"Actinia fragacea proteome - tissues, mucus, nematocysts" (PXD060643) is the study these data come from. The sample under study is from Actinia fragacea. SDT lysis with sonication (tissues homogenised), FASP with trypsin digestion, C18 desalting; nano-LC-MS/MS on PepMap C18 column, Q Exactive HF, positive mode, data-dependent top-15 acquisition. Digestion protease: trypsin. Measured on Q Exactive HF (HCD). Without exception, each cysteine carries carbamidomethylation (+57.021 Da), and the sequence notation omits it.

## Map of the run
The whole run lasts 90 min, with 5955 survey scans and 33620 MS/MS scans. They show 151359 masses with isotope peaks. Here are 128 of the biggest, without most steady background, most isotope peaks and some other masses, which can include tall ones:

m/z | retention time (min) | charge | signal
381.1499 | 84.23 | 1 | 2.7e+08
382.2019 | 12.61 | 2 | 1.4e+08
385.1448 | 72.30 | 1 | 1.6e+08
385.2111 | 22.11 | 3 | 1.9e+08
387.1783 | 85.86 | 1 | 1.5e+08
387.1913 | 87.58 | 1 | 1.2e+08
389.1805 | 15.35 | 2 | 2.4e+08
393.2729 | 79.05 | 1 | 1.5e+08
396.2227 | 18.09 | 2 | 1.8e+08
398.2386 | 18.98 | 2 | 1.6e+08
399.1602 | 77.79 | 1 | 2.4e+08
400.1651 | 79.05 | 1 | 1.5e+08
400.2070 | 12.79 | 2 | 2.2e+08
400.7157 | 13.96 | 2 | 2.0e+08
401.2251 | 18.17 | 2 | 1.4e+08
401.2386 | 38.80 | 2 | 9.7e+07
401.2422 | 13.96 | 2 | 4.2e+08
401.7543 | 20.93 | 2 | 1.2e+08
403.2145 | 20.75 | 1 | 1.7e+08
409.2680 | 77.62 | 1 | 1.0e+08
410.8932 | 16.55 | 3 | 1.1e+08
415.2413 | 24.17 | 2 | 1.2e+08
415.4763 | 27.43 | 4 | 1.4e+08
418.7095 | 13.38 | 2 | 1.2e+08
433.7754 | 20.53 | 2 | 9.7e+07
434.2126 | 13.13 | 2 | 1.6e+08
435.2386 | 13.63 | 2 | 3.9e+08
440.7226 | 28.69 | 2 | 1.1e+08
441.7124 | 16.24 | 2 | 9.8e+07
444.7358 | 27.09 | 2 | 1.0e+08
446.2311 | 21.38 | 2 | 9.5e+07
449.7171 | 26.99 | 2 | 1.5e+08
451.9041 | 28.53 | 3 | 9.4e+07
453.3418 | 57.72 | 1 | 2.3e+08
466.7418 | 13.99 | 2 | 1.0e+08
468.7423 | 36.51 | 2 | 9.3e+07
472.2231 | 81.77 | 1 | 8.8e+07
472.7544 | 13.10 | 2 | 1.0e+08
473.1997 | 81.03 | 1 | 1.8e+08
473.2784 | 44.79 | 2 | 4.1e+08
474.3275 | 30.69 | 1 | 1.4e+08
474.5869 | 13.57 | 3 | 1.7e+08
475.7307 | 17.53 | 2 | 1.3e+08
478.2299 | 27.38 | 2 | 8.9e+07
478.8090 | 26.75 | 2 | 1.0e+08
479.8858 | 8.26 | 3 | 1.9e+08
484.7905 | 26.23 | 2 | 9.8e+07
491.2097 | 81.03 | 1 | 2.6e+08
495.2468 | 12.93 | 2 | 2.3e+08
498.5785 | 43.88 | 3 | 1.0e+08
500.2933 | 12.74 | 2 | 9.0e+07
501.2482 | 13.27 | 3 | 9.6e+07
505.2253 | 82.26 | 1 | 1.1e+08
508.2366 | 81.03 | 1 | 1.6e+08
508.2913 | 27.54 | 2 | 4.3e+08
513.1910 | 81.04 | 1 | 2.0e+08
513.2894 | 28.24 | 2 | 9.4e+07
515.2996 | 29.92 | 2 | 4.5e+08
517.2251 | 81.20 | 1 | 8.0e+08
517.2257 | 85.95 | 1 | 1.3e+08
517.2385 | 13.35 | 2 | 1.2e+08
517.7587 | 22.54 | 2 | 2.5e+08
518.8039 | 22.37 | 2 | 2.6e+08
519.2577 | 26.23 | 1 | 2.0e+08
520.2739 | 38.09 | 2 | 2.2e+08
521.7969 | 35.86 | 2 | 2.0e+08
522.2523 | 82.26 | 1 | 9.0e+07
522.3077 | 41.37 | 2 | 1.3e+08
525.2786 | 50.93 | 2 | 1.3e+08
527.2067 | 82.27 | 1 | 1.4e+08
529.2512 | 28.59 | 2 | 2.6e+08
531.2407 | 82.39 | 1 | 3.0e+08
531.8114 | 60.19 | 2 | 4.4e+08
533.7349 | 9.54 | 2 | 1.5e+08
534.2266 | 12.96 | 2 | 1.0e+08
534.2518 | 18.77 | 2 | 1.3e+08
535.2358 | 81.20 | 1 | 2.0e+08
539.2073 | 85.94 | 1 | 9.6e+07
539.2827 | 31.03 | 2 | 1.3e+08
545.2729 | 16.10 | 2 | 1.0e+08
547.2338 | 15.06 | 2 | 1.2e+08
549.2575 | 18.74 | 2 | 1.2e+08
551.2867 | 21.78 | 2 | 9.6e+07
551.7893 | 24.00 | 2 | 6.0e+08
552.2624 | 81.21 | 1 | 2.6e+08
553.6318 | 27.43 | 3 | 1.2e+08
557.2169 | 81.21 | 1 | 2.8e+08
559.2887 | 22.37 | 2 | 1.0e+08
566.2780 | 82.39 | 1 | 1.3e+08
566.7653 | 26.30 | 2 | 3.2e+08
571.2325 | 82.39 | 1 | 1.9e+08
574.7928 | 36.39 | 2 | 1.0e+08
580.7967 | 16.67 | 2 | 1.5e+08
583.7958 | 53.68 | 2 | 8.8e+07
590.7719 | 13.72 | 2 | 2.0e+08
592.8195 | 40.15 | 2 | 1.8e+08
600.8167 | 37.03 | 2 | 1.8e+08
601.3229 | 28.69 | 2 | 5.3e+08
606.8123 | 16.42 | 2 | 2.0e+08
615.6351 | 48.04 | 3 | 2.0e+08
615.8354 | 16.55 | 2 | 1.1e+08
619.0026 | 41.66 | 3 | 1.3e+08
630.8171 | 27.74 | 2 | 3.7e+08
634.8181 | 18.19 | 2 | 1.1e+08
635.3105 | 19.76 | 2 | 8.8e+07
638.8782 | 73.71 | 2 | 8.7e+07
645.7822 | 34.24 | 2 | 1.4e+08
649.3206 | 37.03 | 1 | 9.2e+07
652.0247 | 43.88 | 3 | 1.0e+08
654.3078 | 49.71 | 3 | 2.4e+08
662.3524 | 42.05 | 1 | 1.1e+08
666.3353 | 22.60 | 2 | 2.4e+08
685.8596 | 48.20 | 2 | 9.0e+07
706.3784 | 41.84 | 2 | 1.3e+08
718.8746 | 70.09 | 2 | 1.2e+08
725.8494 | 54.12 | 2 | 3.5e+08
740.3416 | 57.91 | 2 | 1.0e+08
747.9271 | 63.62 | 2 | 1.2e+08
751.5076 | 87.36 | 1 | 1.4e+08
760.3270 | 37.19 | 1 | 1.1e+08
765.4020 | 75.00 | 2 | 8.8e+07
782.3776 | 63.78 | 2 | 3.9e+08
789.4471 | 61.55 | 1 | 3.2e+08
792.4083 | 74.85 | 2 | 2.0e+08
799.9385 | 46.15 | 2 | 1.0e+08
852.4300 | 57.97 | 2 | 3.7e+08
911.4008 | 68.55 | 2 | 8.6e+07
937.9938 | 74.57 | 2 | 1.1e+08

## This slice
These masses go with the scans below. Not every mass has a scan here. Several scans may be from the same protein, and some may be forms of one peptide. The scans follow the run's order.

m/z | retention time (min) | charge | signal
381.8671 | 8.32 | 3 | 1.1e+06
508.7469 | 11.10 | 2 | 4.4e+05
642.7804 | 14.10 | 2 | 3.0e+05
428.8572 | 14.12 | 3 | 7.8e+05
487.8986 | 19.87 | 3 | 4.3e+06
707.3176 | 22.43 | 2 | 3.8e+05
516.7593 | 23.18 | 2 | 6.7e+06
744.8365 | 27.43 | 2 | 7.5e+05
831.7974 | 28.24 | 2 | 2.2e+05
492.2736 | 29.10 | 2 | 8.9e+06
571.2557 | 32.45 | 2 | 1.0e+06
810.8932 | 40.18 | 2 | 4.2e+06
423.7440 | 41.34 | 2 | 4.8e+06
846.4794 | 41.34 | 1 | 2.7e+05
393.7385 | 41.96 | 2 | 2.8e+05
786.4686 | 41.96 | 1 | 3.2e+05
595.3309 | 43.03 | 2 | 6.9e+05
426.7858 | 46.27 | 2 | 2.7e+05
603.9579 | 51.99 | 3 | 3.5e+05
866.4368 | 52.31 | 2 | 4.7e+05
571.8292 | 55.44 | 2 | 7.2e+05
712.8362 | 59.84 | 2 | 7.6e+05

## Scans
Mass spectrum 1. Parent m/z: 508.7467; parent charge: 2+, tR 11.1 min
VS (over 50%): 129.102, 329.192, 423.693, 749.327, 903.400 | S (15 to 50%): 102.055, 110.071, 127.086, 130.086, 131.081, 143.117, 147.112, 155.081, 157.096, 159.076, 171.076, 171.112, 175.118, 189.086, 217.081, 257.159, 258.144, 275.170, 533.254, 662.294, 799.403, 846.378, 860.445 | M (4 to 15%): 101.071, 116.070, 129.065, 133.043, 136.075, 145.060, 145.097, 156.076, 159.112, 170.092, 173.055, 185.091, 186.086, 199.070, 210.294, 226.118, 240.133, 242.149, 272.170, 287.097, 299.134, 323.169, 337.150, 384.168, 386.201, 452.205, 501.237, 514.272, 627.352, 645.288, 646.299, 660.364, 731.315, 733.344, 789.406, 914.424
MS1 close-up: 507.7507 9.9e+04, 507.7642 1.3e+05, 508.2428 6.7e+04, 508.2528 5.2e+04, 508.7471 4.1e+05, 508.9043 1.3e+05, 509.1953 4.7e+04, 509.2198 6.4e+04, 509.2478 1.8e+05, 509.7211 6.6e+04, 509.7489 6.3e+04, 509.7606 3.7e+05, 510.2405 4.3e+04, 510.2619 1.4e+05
What each peak is: 101.07 (Q immonium), 102.06 (E immonium), 127.09 (internal GP-CO), 129.10 (y1-H2O), 130.09 (y1-NH3), 143.12 (a2), 147.11 (y1), 155.08 (internal GP), 157.10 (internal PS-CO), 171.11 (b2), 185.09 (internal PS), 189.09 (internal SE-CO), 199.07 (internal SE-H2O), 217.08 (internal SE), 257.16 (y2-H2O), 258.14 (y2-NH3), 275.17 (y2), 386.20 (y3-H2O), 423.69 (y7^2), 452.21 (y8^2), 533.25 (y4), 662.29 (y5), 731.32 (y6-H2O), 749.33 (y6), 846.38 (y7), 903.40 (y8)
Best hit: IGPSEEEQK [99%]

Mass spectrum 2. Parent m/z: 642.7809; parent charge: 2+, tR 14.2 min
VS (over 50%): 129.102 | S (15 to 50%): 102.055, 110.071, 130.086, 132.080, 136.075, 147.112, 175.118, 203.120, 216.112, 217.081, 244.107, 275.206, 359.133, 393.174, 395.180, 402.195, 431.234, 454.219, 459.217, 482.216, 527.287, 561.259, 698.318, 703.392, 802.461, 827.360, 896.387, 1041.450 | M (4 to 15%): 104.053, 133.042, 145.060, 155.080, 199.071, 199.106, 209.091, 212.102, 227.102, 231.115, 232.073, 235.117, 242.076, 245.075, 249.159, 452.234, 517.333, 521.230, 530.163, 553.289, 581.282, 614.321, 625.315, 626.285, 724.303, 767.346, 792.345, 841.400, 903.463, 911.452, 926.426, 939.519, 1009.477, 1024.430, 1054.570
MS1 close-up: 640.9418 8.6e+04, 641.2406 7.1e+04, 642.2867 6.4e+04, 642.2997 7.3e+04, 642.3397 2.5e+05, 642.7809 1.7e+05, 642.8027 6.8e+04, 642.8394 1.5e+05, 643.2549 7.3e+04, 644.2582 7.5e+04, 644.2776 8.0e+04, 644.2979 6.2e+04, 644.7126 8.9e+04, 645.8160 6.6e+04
What each peak is: 102.06 (E immonium), 110.07 (H immonium), 129.10 (y1-H2O), 130.09 (y1-NH3), 147.11 (y1), 216.11 (a2), 244.11 (b2), 359.13 (b3), 521.23 (y9^2), 561.26 (y5), 698.32 (y6), 724.30 (b6), 827.36 (y7), 926.43 (y8), 1024.43 (y9-NH3), 1041.45 (y9)
Best hit: GWDVEHGNNEK [99%]
Probably co-isolated: MVNHVADELKK (2+), giving 231.12 (b2), 275.21 (y2), 482.22 (b4), 517.33 (y4), 581.28 (b5), 703.39 (y6), 767.35 (b7), 802.46 (y7), 896.39 (b8), 939.52 (y8), 1009.48 (b9)

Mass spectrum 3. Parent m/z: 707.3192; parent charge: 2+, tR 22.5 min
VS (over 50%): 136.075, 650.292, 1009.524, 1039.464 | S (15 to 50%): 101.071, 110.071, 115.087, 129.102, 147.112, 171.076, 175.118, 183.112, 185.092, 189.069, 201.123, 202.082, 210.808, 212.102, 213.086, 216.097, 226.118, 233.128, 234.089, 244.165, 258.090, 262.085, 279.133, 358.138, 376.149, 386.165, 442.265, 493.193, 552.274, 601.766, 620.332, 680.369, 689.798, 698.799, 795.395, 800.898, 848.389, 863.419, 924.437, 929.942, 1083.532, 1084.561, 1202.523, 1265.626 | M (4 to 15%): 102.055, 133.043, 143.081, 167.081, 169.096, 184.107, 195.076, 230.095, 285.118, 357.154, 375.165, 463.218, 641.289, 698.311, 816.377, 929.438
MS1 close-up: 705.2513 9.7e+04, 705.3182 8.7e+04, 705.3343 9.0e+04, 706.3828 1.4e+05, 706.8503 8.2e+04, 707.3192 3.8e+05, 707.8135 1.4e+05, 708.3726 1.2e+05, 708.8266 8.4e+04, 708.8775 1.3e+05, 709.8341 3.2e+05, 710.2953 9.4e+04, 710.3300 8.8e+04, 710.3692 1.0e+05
What each peak is: 102.06 (E immonium), 136.08 (Y immonium), 175.12 (y1), 184.11 (a2), 195.08 (b2-NH3), 212.10 (b2), 357.15 (b3-H2O), 358.14 (b3-NH3), 375.17 (b3), 376.15 (internal PYD), 552.27 (y4), 601.77 (y9^2), 641.29 (y10-H2O^2), 650.29 (y10^2), 680.37 (y5), 698.31 (precursor-H2O^2), 698.80 (precursor-NH3^2), 795.40 (y6), 924.44 (y7), 1039.46 (y8), 1202.52 (y9)
Best hit: NPYDEDKFTER [99%]

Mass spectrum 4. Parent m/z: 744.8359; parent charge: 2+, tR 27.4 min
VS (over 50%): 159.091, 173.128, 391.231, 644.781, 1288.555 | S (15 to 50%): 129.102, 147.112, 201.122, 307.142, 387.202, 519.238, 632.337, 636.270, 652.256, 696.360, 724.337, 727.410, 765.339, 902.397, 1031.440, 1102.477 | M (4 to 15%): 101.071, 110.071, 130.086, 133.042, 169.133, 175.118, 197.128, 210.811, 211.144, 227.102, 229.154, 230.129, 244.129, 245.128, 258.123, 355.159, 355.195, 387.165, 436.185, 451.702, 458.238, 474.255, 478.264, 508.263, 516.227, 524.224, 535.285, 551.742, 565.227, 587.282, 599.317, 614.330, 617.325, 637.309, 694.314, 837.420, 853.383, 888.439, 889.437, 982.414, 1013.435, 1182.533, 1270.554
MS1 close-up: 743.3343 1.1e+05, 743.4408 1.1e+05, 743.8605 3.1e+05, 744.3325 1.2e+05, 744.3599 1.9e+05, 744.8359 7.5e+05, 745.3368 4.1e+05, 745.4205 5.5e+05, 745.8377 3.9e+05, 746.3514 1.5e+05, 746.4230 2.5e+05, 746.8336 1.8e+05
What each peak is: 110.07 (H immonium), 129.10 (y1-H2O), 130.09 (y1-NH3), 133.04 (C(cam) immonium), 147.11 (y1), 159.09 (W immonium), 173.13 (a2), 201.12 (b2), 230.13 (internal WA-CO), 258.12 (internal WA), 307.14 (y2), 387.17 (internal WAE), 387.20 (b3), 436.19 (y3), 451.70 (y7^2), 458.24 (b4), 516.23 (y8^2), 524.22 (internal WAEH), 551.74 (y9^2), 565.23 (y4), 587.28 (b5), 636.27 (y10-NH3^2), 644.78 (y10^2), 652.26 (y5), 694.31 (y11^2), 724.34 (b6), 765.34 (y6), 837.42 (b7), 902.40 (y7), 1013.44 (y8-H2O), 1031.44 (y8), 1102.48 (y9), 1182.53 (b10), 1270.55 (y10-H2O), 1288.56 (y10)
Best hit: TVWAEHLSEECK [90%]

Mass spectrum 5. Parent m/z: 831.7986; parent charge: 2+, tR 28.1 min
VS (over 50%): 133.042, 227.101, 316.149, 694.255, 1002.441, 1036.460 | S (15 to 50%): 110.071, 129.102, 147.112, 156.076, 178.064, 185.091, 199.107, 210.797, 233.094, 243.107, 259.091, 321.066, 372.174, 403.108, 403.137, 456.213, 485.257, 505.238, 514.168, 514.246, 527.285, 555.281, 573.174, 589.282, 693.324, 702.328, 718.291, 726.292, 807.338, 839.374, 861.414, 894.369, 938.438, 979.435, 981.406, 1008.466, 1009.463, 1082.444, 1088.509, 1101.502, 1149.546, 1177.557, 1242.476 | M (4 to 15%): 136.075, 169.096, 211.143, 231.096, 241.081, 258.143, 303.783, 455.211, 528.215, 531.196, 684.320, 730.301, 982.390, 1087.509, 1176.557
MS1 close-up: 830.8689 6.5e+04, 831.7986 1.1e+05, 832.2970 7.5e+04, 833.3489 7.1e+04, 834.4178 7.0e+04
What each peak is: 110.07 (H immonium), 133.04 (C(cam) immonium), 136.08 (Y immonium), 156.08 (y1), 233.09 (a2), 243.11 (y2), 403.11 (b3-H2O), 403.14 (y3), 514.17 (y4-NH3), 531.20 (y4), 694.26 (y5), 807.34 (y6), 894.37 (y7), 981.41 (y8), 1082.44 (y9), 1242.48 (y10)
Best hit: EMCCTSSIYQCSH [99%]

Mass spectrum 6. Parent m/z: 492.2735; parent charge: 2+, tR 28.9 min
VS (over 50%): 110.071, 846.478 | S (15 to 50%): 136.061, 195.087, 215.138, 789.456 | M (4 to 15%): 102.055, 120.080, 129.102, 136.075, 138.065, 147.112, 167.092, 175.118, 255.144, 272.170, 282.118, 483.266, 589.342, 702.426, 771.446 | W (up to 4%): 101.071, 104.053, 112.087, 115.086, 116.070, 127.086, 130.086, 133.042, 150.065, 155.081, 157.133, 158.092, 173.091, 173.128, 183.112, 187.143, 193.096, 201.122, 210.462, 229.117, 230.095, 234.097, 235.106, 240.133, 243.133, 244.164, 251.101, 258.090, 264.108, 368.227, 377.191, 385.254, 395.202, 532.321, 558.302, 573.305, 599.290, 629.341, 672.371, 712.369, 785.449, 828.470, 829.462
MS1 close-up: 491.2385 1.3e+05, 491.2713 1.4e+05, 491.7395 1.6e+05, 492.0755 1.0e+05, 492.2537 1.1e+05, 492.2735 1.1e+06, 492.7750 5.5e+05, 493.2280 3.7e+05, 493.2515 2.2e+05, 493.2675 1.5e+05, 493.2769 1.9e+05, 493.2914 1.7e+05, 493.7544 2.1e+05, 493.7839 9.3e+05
What each peak is: 110.07 (H immonium), 112.09 (R-NH3 immonium), 120.08 (F immonium), 158.09 (y1-NH3), 167.09 (a2), 173.13 (internal SL-CO), 175.12 (y1), 183.11 (internal SL-H2O), 195.09 (b2), 201.12 (internal SL), 255.14 (y2-NH3), 264.11 (b3-H2O), 272.17 (y2), 282.12 (b3), 368.23 (y3-NH3), 377.19 (b4-H2O), 385.25 (y3), 395.20 (b4), 483.27 (precursor-H2O^2), 532.32 (y4), 589.34 (y5), 599.29 (b6), 702.43 (y6), 712.37 (b7), 771.45 (y7-H2O), 789.46 (y7), 828.47 (y8-H2O), 846.48 (y8)
Best hit: HGSLGFLPR [99%]

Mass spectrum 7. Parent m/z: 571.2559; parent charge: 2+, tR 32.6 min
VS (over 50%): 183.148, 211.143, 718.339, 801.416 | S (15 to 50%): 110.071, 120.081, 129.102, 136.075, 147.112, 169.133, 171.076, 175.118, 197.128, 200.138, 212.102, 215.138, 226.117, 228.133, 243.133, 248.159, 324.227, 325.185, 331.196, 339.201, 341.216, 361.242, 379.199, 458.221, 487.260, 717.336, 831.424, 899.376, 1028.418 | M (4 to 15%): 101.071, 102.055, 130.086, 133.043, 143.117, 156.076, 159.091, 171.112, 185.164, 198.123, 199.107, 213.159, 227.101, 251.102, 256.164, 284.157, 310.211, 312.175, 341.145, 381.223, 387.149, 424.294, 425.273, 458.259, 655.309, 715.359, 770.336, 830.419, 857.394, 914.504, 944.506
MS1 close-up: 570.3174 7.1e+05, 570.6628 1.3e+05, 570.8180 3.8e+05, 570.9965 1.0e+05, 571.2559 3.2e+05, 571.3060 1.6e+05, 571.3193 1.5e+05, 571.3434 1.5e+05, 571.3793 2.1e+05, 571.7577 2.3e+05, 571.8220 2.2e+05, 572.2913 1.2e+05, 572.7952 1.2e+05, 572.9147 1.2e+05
What each peak is: 102.06 (E immonium), 120.08 (F immonium), 129.10 (y1-H2O), 130.09 (y1-NH3), 147.11 (y1), 215.14 (a2), 243.13 (b2), 379.20 (y3), 655.31 (y5), 770.34 (y6), 899.38 (y7), 1028.42 (y8)
Best hit: IEEDFETMK [90%]

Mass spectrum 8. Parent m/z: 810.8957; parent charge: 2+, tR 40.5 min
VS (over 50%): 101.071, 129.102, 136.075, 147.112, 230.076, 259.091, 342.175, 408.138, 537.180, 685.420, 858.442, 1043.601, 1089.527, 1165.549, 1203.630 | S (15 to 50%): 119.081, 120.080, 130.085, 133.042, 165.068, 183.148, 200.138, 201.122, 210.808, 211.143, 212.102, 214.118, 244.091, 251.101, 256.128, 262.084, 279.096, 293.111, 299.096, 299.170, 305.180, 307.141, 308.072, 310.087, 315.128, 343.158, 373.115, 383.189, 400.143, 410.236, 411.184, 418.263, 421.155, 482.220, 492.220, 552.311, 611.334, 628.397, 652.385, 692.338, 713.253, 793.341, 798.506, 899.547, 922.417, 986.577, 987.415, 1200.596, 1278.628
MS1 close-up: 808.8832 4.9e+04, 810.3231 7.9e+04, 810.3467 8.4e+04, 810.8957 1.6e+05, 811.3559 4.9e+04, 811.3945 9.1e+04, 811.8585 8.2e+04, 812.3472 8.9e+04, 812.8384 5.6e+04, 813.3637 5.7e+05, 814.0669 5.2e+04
What each peak is: 129.10 (y1-H2O), 130.09 (y1-NH3), 133.04 (C(cam) immonium), 147.11 (y1), 200.14 (y2-H2O), 201.12 (y2-NH3), 230.08 (b2), 299.10 (b3-H2O), 305.18 (y3), 400.14 (b4-H2O), 418.26 (y4), 628.40 (y6), 685.42 (y7), 798.51 (y8), 899.55 (y9), 986.58 (y10), 1043.60 (y11), 1203.63 (y12)
Best hit: NDSTCGSTIGPILSAK [99%]

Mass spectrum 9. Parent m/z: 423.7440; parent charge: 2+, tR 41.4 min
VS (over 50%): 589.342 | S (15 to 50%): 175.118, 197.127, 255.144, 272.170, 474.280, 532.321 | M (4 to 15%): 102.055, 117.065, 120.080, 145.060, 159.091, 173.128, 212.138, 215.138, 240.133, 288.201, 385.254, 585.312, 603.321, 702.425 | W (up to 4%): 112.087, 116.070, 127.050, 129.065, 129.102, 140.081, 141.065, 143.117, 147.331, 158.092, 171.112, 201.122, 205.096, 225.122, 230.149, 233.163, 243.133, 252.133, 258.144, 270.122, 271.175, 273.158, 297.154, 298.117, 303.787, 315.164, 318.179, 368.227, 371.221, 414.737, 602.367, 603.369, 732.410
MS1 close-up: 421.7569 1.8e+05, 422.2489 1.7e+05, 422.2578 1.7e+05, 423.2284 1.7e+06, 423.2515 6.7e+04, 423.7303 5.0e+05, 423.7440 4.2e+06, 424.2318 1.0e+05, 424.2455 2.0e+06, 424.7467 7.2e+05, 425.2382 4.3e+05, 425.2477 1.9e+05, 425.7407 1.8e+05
Relative to scan 6, this peptide measures about 137.06 Da lighter. Shared peaks include that scan's y1, y2, y3, y4, y5 and y6. Shifted by that mass: scan 6's b3 to 145.06 (b2 here), b4 to 258.14 (b3 here).
What each peak is: 112.09 (R-NH3 immonium), 117.07 (a2), 120.08 (F immonium), 127.05 (b2-H2O), 143.12 (internal LG-CO), 145.06 (b2), 158.09 (y1-NH3), 171.11 (internal LG), 173.13 (internal SL-CO), 175.12 (y1), 201.12 (internal SL), 205.10 (internal GF), 230.15 (a3), 240.13 (b3-H2O), 255.14 (y2-NH3), 258.14 (b3), 272.17 (y2), 297.15 (b4-H2O), 315.16 (b4), 318.18 (internal LGF), 368.23 (y3-NH3), 385.25 (y3), 414.74 (precursor-H2O^2), 532.32 (y4), 589.34 (y5), 702.43 (y6)
Best hit: GSLGFLPR [99%]

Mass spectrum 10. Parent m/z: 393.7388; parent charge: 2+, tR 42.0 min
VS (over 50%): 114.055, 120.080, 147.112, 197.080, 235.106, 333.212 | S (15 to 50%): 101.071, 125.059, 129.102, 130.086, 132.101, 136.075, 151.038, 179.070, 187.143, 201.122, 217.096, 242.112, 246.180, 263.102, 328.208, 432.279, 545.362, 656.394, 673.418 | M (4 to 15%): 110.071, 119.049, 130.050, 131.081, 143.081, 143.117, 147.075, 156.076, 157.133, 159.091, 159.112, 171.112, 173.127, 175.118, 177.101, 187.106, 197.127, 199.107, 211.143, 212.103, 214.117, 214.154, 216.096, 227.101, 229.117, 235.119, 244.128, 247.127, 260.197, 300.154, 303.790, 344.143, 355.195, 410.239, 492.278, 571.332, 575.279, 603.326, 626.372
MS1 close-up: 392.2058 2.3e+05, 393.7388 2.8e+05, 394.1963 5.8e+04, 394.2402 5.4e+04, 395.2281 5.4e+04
What each peak is: 101.07 (Q immonium), 114.06 (b1), 129.10 (y1-H2O), 130.09 (y1-NH3), 147.11 (y1), 214.12 (a2), 242.11 (b2), 246.18 (y2), 328.21 (y6-H2O^2), 333.21 (y3), 355.20 (b3), 432.28 (y4), 545.36 (y5), 656.39 (y6-NH3), 673.42 (y6)
Best hit: [+42.0106]-AQIVSVK [90%] or [+42.0106]-AQLVSVK [10%]
The sequence fits with Ile and with Leu.

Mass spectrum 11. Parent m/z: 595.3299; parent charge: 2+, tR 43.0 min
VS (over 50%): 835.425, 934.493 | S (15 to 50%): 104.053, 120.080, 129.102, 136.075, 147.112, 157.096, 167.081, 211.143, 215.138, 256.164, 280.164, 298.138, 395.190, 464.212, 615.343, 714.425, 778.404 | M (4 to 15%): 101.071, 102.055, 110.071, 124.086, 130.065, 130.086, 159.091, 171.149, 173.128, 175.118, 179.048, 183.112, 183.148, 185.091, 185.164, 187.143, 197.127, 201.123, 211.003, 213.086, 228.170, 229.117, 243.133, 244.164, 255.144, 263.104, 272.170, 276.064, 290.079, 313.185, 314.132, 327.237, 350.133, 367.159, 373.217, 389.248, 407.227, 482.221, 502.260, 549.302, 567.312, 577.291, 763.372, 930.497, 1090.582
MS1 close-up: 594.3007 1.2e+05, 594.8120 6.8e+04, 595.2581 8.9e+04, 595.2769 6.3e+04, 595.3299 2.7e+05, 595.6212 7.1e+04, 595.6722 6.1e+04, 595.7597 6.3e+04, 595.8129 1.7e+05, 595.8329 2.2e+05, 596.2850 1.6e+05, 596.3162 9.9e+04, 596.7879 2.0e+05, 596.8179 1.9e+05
What each peak is: 102.06 (E immonium), 129.10 (a2), 136.08 (Y immonium), 157.10 (b2), 175.12 (y1), 215.14 (internal IE-CO), 228.17 (a3), 243.13 (internal IE), 255.14 (y2-NH3), 256.16 (b3), 272.17 (y2), 313.19 (internal GVVG), 373.22 (y3), 502.26 (y4), 615.34 (y5), 778.40 (y6), 835.43 (y7), 934.49 (y8), 1090.58 (y10)
Best hit: VGVVGYIETPR [99%]

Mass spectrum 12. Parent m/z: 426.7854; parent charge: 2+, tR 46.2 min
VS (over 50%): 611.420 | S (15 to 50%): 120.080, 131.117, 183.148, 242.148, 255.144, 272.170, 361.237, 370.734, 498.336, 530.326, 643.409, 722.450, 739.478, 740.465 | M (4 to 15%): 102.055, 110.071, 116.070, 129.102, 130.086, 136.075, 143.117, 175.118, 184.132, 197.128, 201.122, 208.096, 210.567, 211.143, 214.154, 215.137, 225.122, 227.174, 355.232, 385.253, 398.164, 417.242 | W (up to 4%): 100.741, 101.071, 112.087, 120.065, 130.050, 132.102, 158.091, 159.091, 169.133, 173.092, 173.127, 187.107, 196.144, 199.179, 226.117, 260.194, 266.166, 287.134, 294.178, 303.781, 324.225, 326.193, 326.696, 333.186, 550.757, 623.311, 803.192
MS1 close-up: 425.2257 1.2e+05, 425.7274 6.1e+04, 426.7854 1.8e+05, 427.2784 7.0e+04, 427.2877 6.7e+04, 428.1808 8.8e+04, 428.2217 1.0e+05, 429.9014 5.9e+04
What each peak is: 101.07 (Q immonium), 112.09 (R-NH3 immonium), 158.09 (y1-NH3), 175.12 (y1), 183.15 (internal IP-CO), 199.18 (internal LL-CO), 211.14 (internal IP), 214.15 (a2), 225.12 (b2-NH3), 227.17 (internal LL), 242.15 (b2), 255.14 (y2-NH3), 272.17 (y2), 324.23 (internal LIP), 355.23 (b3), 385.25 (y3), 498.34 (y4), 611.42 (y5), 722.45 (y6-NH3), 739.48 (y6)
Best hit: IQLLIPR [99%]

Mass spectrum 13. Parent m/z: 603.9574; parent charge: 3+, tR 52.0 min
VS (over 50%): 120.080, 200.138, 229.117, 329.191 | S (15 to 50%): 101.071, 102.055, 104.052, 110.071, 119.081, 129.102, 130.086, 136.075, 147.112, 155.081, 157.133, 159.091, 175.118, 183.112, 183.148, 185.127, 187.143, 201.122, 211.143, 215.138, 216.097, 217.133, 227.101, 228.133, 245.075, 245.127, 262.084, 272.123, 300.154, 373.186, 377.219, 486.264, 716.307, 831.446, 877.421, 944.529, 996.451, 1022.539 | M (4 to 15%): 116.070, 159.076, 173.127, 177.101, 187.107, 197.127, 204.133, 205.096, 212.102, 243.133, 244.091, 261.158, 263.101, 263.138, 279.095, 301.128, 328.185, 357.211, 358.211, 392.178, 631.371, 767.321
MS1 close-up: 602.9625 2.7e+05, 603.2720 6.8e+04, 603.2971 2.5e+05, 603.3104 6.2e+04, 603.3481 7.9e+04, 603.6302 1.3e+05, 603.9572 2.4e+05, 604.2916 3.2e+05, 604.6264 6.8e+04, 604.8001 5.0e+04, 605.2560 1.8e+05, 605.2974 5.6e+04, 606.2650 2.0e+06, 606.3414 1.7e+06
What each peak is: 102.06 (E immonium), 104.05 (M immonium), 110.07 (H immonium), 120.08 (F immonium), 129.10 (y1-H2O), 130.09 (y1-NH3), 136.08 (Y immonium), 147.11 (y1), 217.13 (a2), 245.13 (b2), 377.22 (y3), 716.31 (b6)
Best hit: FPHYGNVNEDFIMVK [35%]

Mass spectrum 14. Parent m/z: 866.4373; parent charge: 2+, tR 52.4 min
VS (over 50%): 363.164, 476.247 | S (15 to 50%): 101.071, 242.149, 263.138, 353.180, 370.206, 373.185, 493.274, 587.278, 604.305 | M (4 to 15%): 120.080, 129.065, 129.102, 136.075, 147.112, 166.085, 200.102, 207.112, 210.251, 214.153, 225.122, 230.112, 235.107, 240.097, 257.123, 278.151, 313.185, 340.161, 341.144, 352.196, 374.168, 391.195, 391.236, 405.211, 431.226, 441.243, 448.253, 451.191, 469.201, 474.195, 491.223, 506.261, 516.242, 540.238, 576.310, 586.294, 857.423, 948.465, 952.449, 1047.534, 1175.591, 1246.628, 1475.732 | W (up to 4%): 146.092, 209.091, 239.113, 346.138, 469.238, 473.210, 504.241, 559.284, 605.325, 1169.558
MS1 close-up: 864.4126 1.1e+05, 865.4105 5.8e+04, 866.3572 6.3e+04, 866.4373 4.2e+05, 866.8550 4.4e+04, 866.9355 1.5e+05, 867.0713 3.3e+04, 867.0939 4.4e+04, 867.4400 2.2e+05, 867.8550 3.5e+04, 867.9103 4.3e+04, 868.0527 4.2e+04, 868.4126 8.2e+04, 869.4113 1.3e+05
What each peak is: 101.07 (a1), 129.10 (y1-H2O), 147.11 (y1), 239.11 (b2-H2O), 240.10 (b2-NH3), 257.12 (b2), 278.15 (y2), 340.16 (b3-H2O), 341.14 (b3-NH3), 391.24 (y3), 469.20 (b4-NH3), 506.26 (y4), 540.24 (b5-NH3), 605.33 (y5), 857.42 (precursor-H2O^2), 948.47 (y8), 1047.53 (y9), 1175.59 (y10), 1246.63 (y11), 1475.73 (y13)
Best hit: QQTQAQVDEVVDIMK [90%]

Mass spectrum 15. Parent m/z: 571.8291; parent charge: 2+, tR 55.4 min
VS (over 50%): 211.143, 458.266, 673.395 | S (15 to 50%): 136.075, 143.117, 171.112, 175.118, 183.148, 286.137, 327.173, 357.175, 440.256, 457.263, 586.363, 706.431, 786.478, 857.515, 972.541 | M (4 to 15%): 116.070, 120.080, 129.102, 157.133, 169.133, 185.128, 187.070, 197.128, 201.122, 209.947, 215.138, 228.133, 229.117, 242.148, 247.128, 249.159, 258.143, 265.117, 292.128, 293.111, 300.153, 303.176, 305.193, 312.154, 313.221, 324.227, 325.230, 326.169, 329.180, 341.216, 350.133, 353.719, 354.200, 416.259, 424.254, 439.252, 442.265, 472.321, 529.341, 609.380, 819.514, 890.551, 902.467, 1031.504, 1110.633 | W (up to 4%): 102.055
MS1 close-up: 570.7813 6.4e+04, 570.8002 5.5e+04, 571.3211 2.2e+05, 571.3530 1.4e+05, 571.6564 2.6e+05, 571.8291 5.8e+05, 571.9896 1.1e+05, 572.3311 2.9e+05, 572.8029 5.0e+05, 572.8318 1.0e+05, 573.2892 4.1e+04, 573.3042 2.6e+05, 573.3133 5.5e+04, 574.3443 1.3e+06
What each peak is: 143.12 (a2), 157.13 (internal AL-CO), 171.11 (b2), 175.12 (y1), 185.13 (internal AL), 187.07 (internal DA), 201.12 (internal LS), 229.12 (internal LD), 242.15 (internal IQ), 258.14 (a3), 286.14 (b3), 300.15 (internal LDA), 303.18 (y2), 329.18 (a4), 357.18 (b4), 416.26 (y3), 529.34 (y4), 586.36 (y5), 673.40 (y6), 786.48 (y7), 857.52 (y8), 972.54 (y9)
Best hit: GLDALSGIIQR [99%]

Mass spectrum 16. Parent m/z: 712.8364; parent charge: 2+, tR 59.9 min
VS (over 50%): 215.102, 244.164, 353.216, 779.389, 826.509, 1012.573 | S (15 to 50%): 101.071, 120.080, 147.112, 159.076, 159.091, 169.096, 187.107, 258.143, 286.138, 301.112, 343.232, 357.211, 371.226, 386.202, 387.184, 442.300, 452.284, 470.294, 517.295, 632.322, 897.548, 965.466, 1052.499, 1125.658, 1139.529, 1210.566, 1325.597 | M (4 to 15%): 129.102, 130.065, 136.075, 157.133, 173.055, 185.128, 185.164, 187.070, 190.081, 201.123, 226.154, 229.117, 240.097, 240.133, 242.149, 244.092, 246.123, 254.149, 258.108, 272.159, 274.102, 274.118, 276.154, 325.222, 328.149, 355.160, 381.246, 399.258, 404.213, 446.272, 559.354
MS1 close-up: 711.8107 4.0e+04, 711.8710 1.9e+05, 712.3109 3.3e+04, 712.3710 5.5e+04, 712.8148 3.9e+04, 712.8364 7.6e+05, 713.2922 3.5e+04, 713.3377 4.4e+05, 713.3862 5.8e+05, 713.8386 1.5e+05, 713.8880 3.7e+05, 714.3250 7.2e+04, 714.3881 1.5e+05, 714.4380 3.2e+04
What each peak is: 101.07 (Q immonium), 120.08 (F immonium), 129.10 (y1-H2O), 147.11 (y1), 159.08 (internal AS), 159.09 (W immonium), 187.07 (internal DA), 187.11 (a2), 201.12 (internal DL-CO), 215.10 (b2), 229.12 (internal DL), 240.10 (internal QE-H2O), 242.15 (internal LQ), 246.12 (internal SW-CO), 258.11 (internal QE), 258.14 (a3), 274.10 (internal DAS), 274.12 (internal SW), 276.15 (y2), 286.14 (b3), 355.16 (b4-H2O), 386.20 (y3-H2O), 387.18 (y3-NH3), 404.21 (y3), 517.30 (y4), 632.32 (y5), 779.39 (y6), 965.47 (y7), 1052.50 (y8), 1139.53 (y9), 1210.57 (y10), 1325.60 (y11)
Best hit: VDASSWFDLQEK [99%]

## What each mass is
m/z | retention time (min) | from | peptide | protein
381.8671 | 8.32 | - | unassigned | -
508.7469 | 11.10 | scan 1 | IGPSEEEQK | Glycine cleavage system P protein (A0A6P8I0T1)
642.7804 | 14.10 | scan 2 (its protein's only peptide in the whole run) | GWDVEHGNNEK | GRB10-interacting GYF protein 2-like isoform X1 (A0A6P8IWM8) (rests on one peptide)
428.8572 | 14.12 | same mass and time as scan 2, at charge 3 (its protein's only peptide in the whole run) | GWDVEHGNNEK | GRB10-interacting GYF protein 2-like isoform X1 (A0A6P8IWM8) (rests on one peptide)
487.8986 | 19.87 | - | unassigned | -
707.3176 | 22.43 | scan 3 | NPYDEDKFTER | Uncharacterized protein LOC116306312 (A0A6P8J3P4)
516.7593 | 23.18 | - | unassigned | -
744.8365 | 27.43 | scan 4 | TVWAEHLSEECK | 60S ribosomal protein L3-like (A0A6P8HIE7)
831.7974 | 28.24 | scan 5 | EMCCTSSIYQCSH | Aspartyl aminopeptidase (A0A6P8HRV8)
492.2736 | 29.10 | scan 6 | HGSLGFLPR | 60S ribosomal protein L3-like (A0A6P8HIE7)
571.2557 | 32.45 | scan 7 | IEEDFETMK | 60S ribosomal protein L3-like (A0A6P8HIE7)
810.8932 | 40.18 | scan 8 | NDSTCGSTIGPILSAK | Aspartyl aminopeptidase (A0A6P8HRV8)
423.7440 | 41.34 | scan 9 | GSLGFLPR | 60S ribosomal protein L3-like (A0A6P8HIE7)
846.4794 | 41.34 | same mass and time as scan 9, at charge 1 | GSLGFLPR | 60S ribosomal protein L3-like (A0A6P8HIE7)
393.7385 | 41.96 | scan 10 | [+42.0106]-AQIVSVK | Tripeptidyl-peptidase 2 (A0A6P8HGB2)
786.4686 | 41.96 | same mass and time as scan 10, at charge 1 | [+42.0106]-AQIVSVK | Tripeptidyl-peptidase 2 (A0A6P8HGB2)
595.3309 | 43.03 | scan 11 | VGVVGYIETPR | 60S ribosomal protein L3-like (A0A6P8HIE7)
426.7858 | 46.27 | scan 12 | IQLLIPR | Proteasome activator complex subunit 3-like (A0A6P8IJ42)
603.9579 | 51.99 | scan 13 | FPHYGNVNEDFIMVK (only a guess) | 60S ribosomal protein L3-like (A0A6P8HIE7), if the peptide is right
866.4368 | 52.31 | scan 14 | QQTQAQVDEVVDIMK | Vesicle-associated membrane protein 3-like (A0A6P8ITE9)
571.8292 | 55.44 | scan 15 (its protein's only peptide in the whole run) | GLDALSGIIQR | Syntaxin-8-like isoform X1 (A0A6P8J6R0) (rests on one peptide)
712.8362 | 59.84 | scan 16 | VDASSWFDLQEK | Uncharacterized protein LOC116306312 (A0A6P8J3P4)

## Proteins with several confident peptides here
- Scans 3 and 16: 2 peptides of Uncharacterized protein LOC116306312 (LOC116306312, A0A6P8J3P4, Actinia tenebrosa). These scans cover residues 229-240 and 325-335 of its 705 residues.
- Scans 4, 6, 7, 9 and 11: 5 peptides of 60S ribosomal protein L3-like (LOC116289539, A0A6P8HIE7, Actinia tenebrosa). These scans cover residues 11-19, 87-97, 104-115 and 146-154 of its 406 residues. Scan 13 may belong here too.
- Scans 5 and 8: 2 peptides of Aspartyl aminopeptidase (LOC116295452, A0A6P8HRV8, Actinia tenebrosa). These scans cover residues 413-428 and 448-460 of its 479 residues.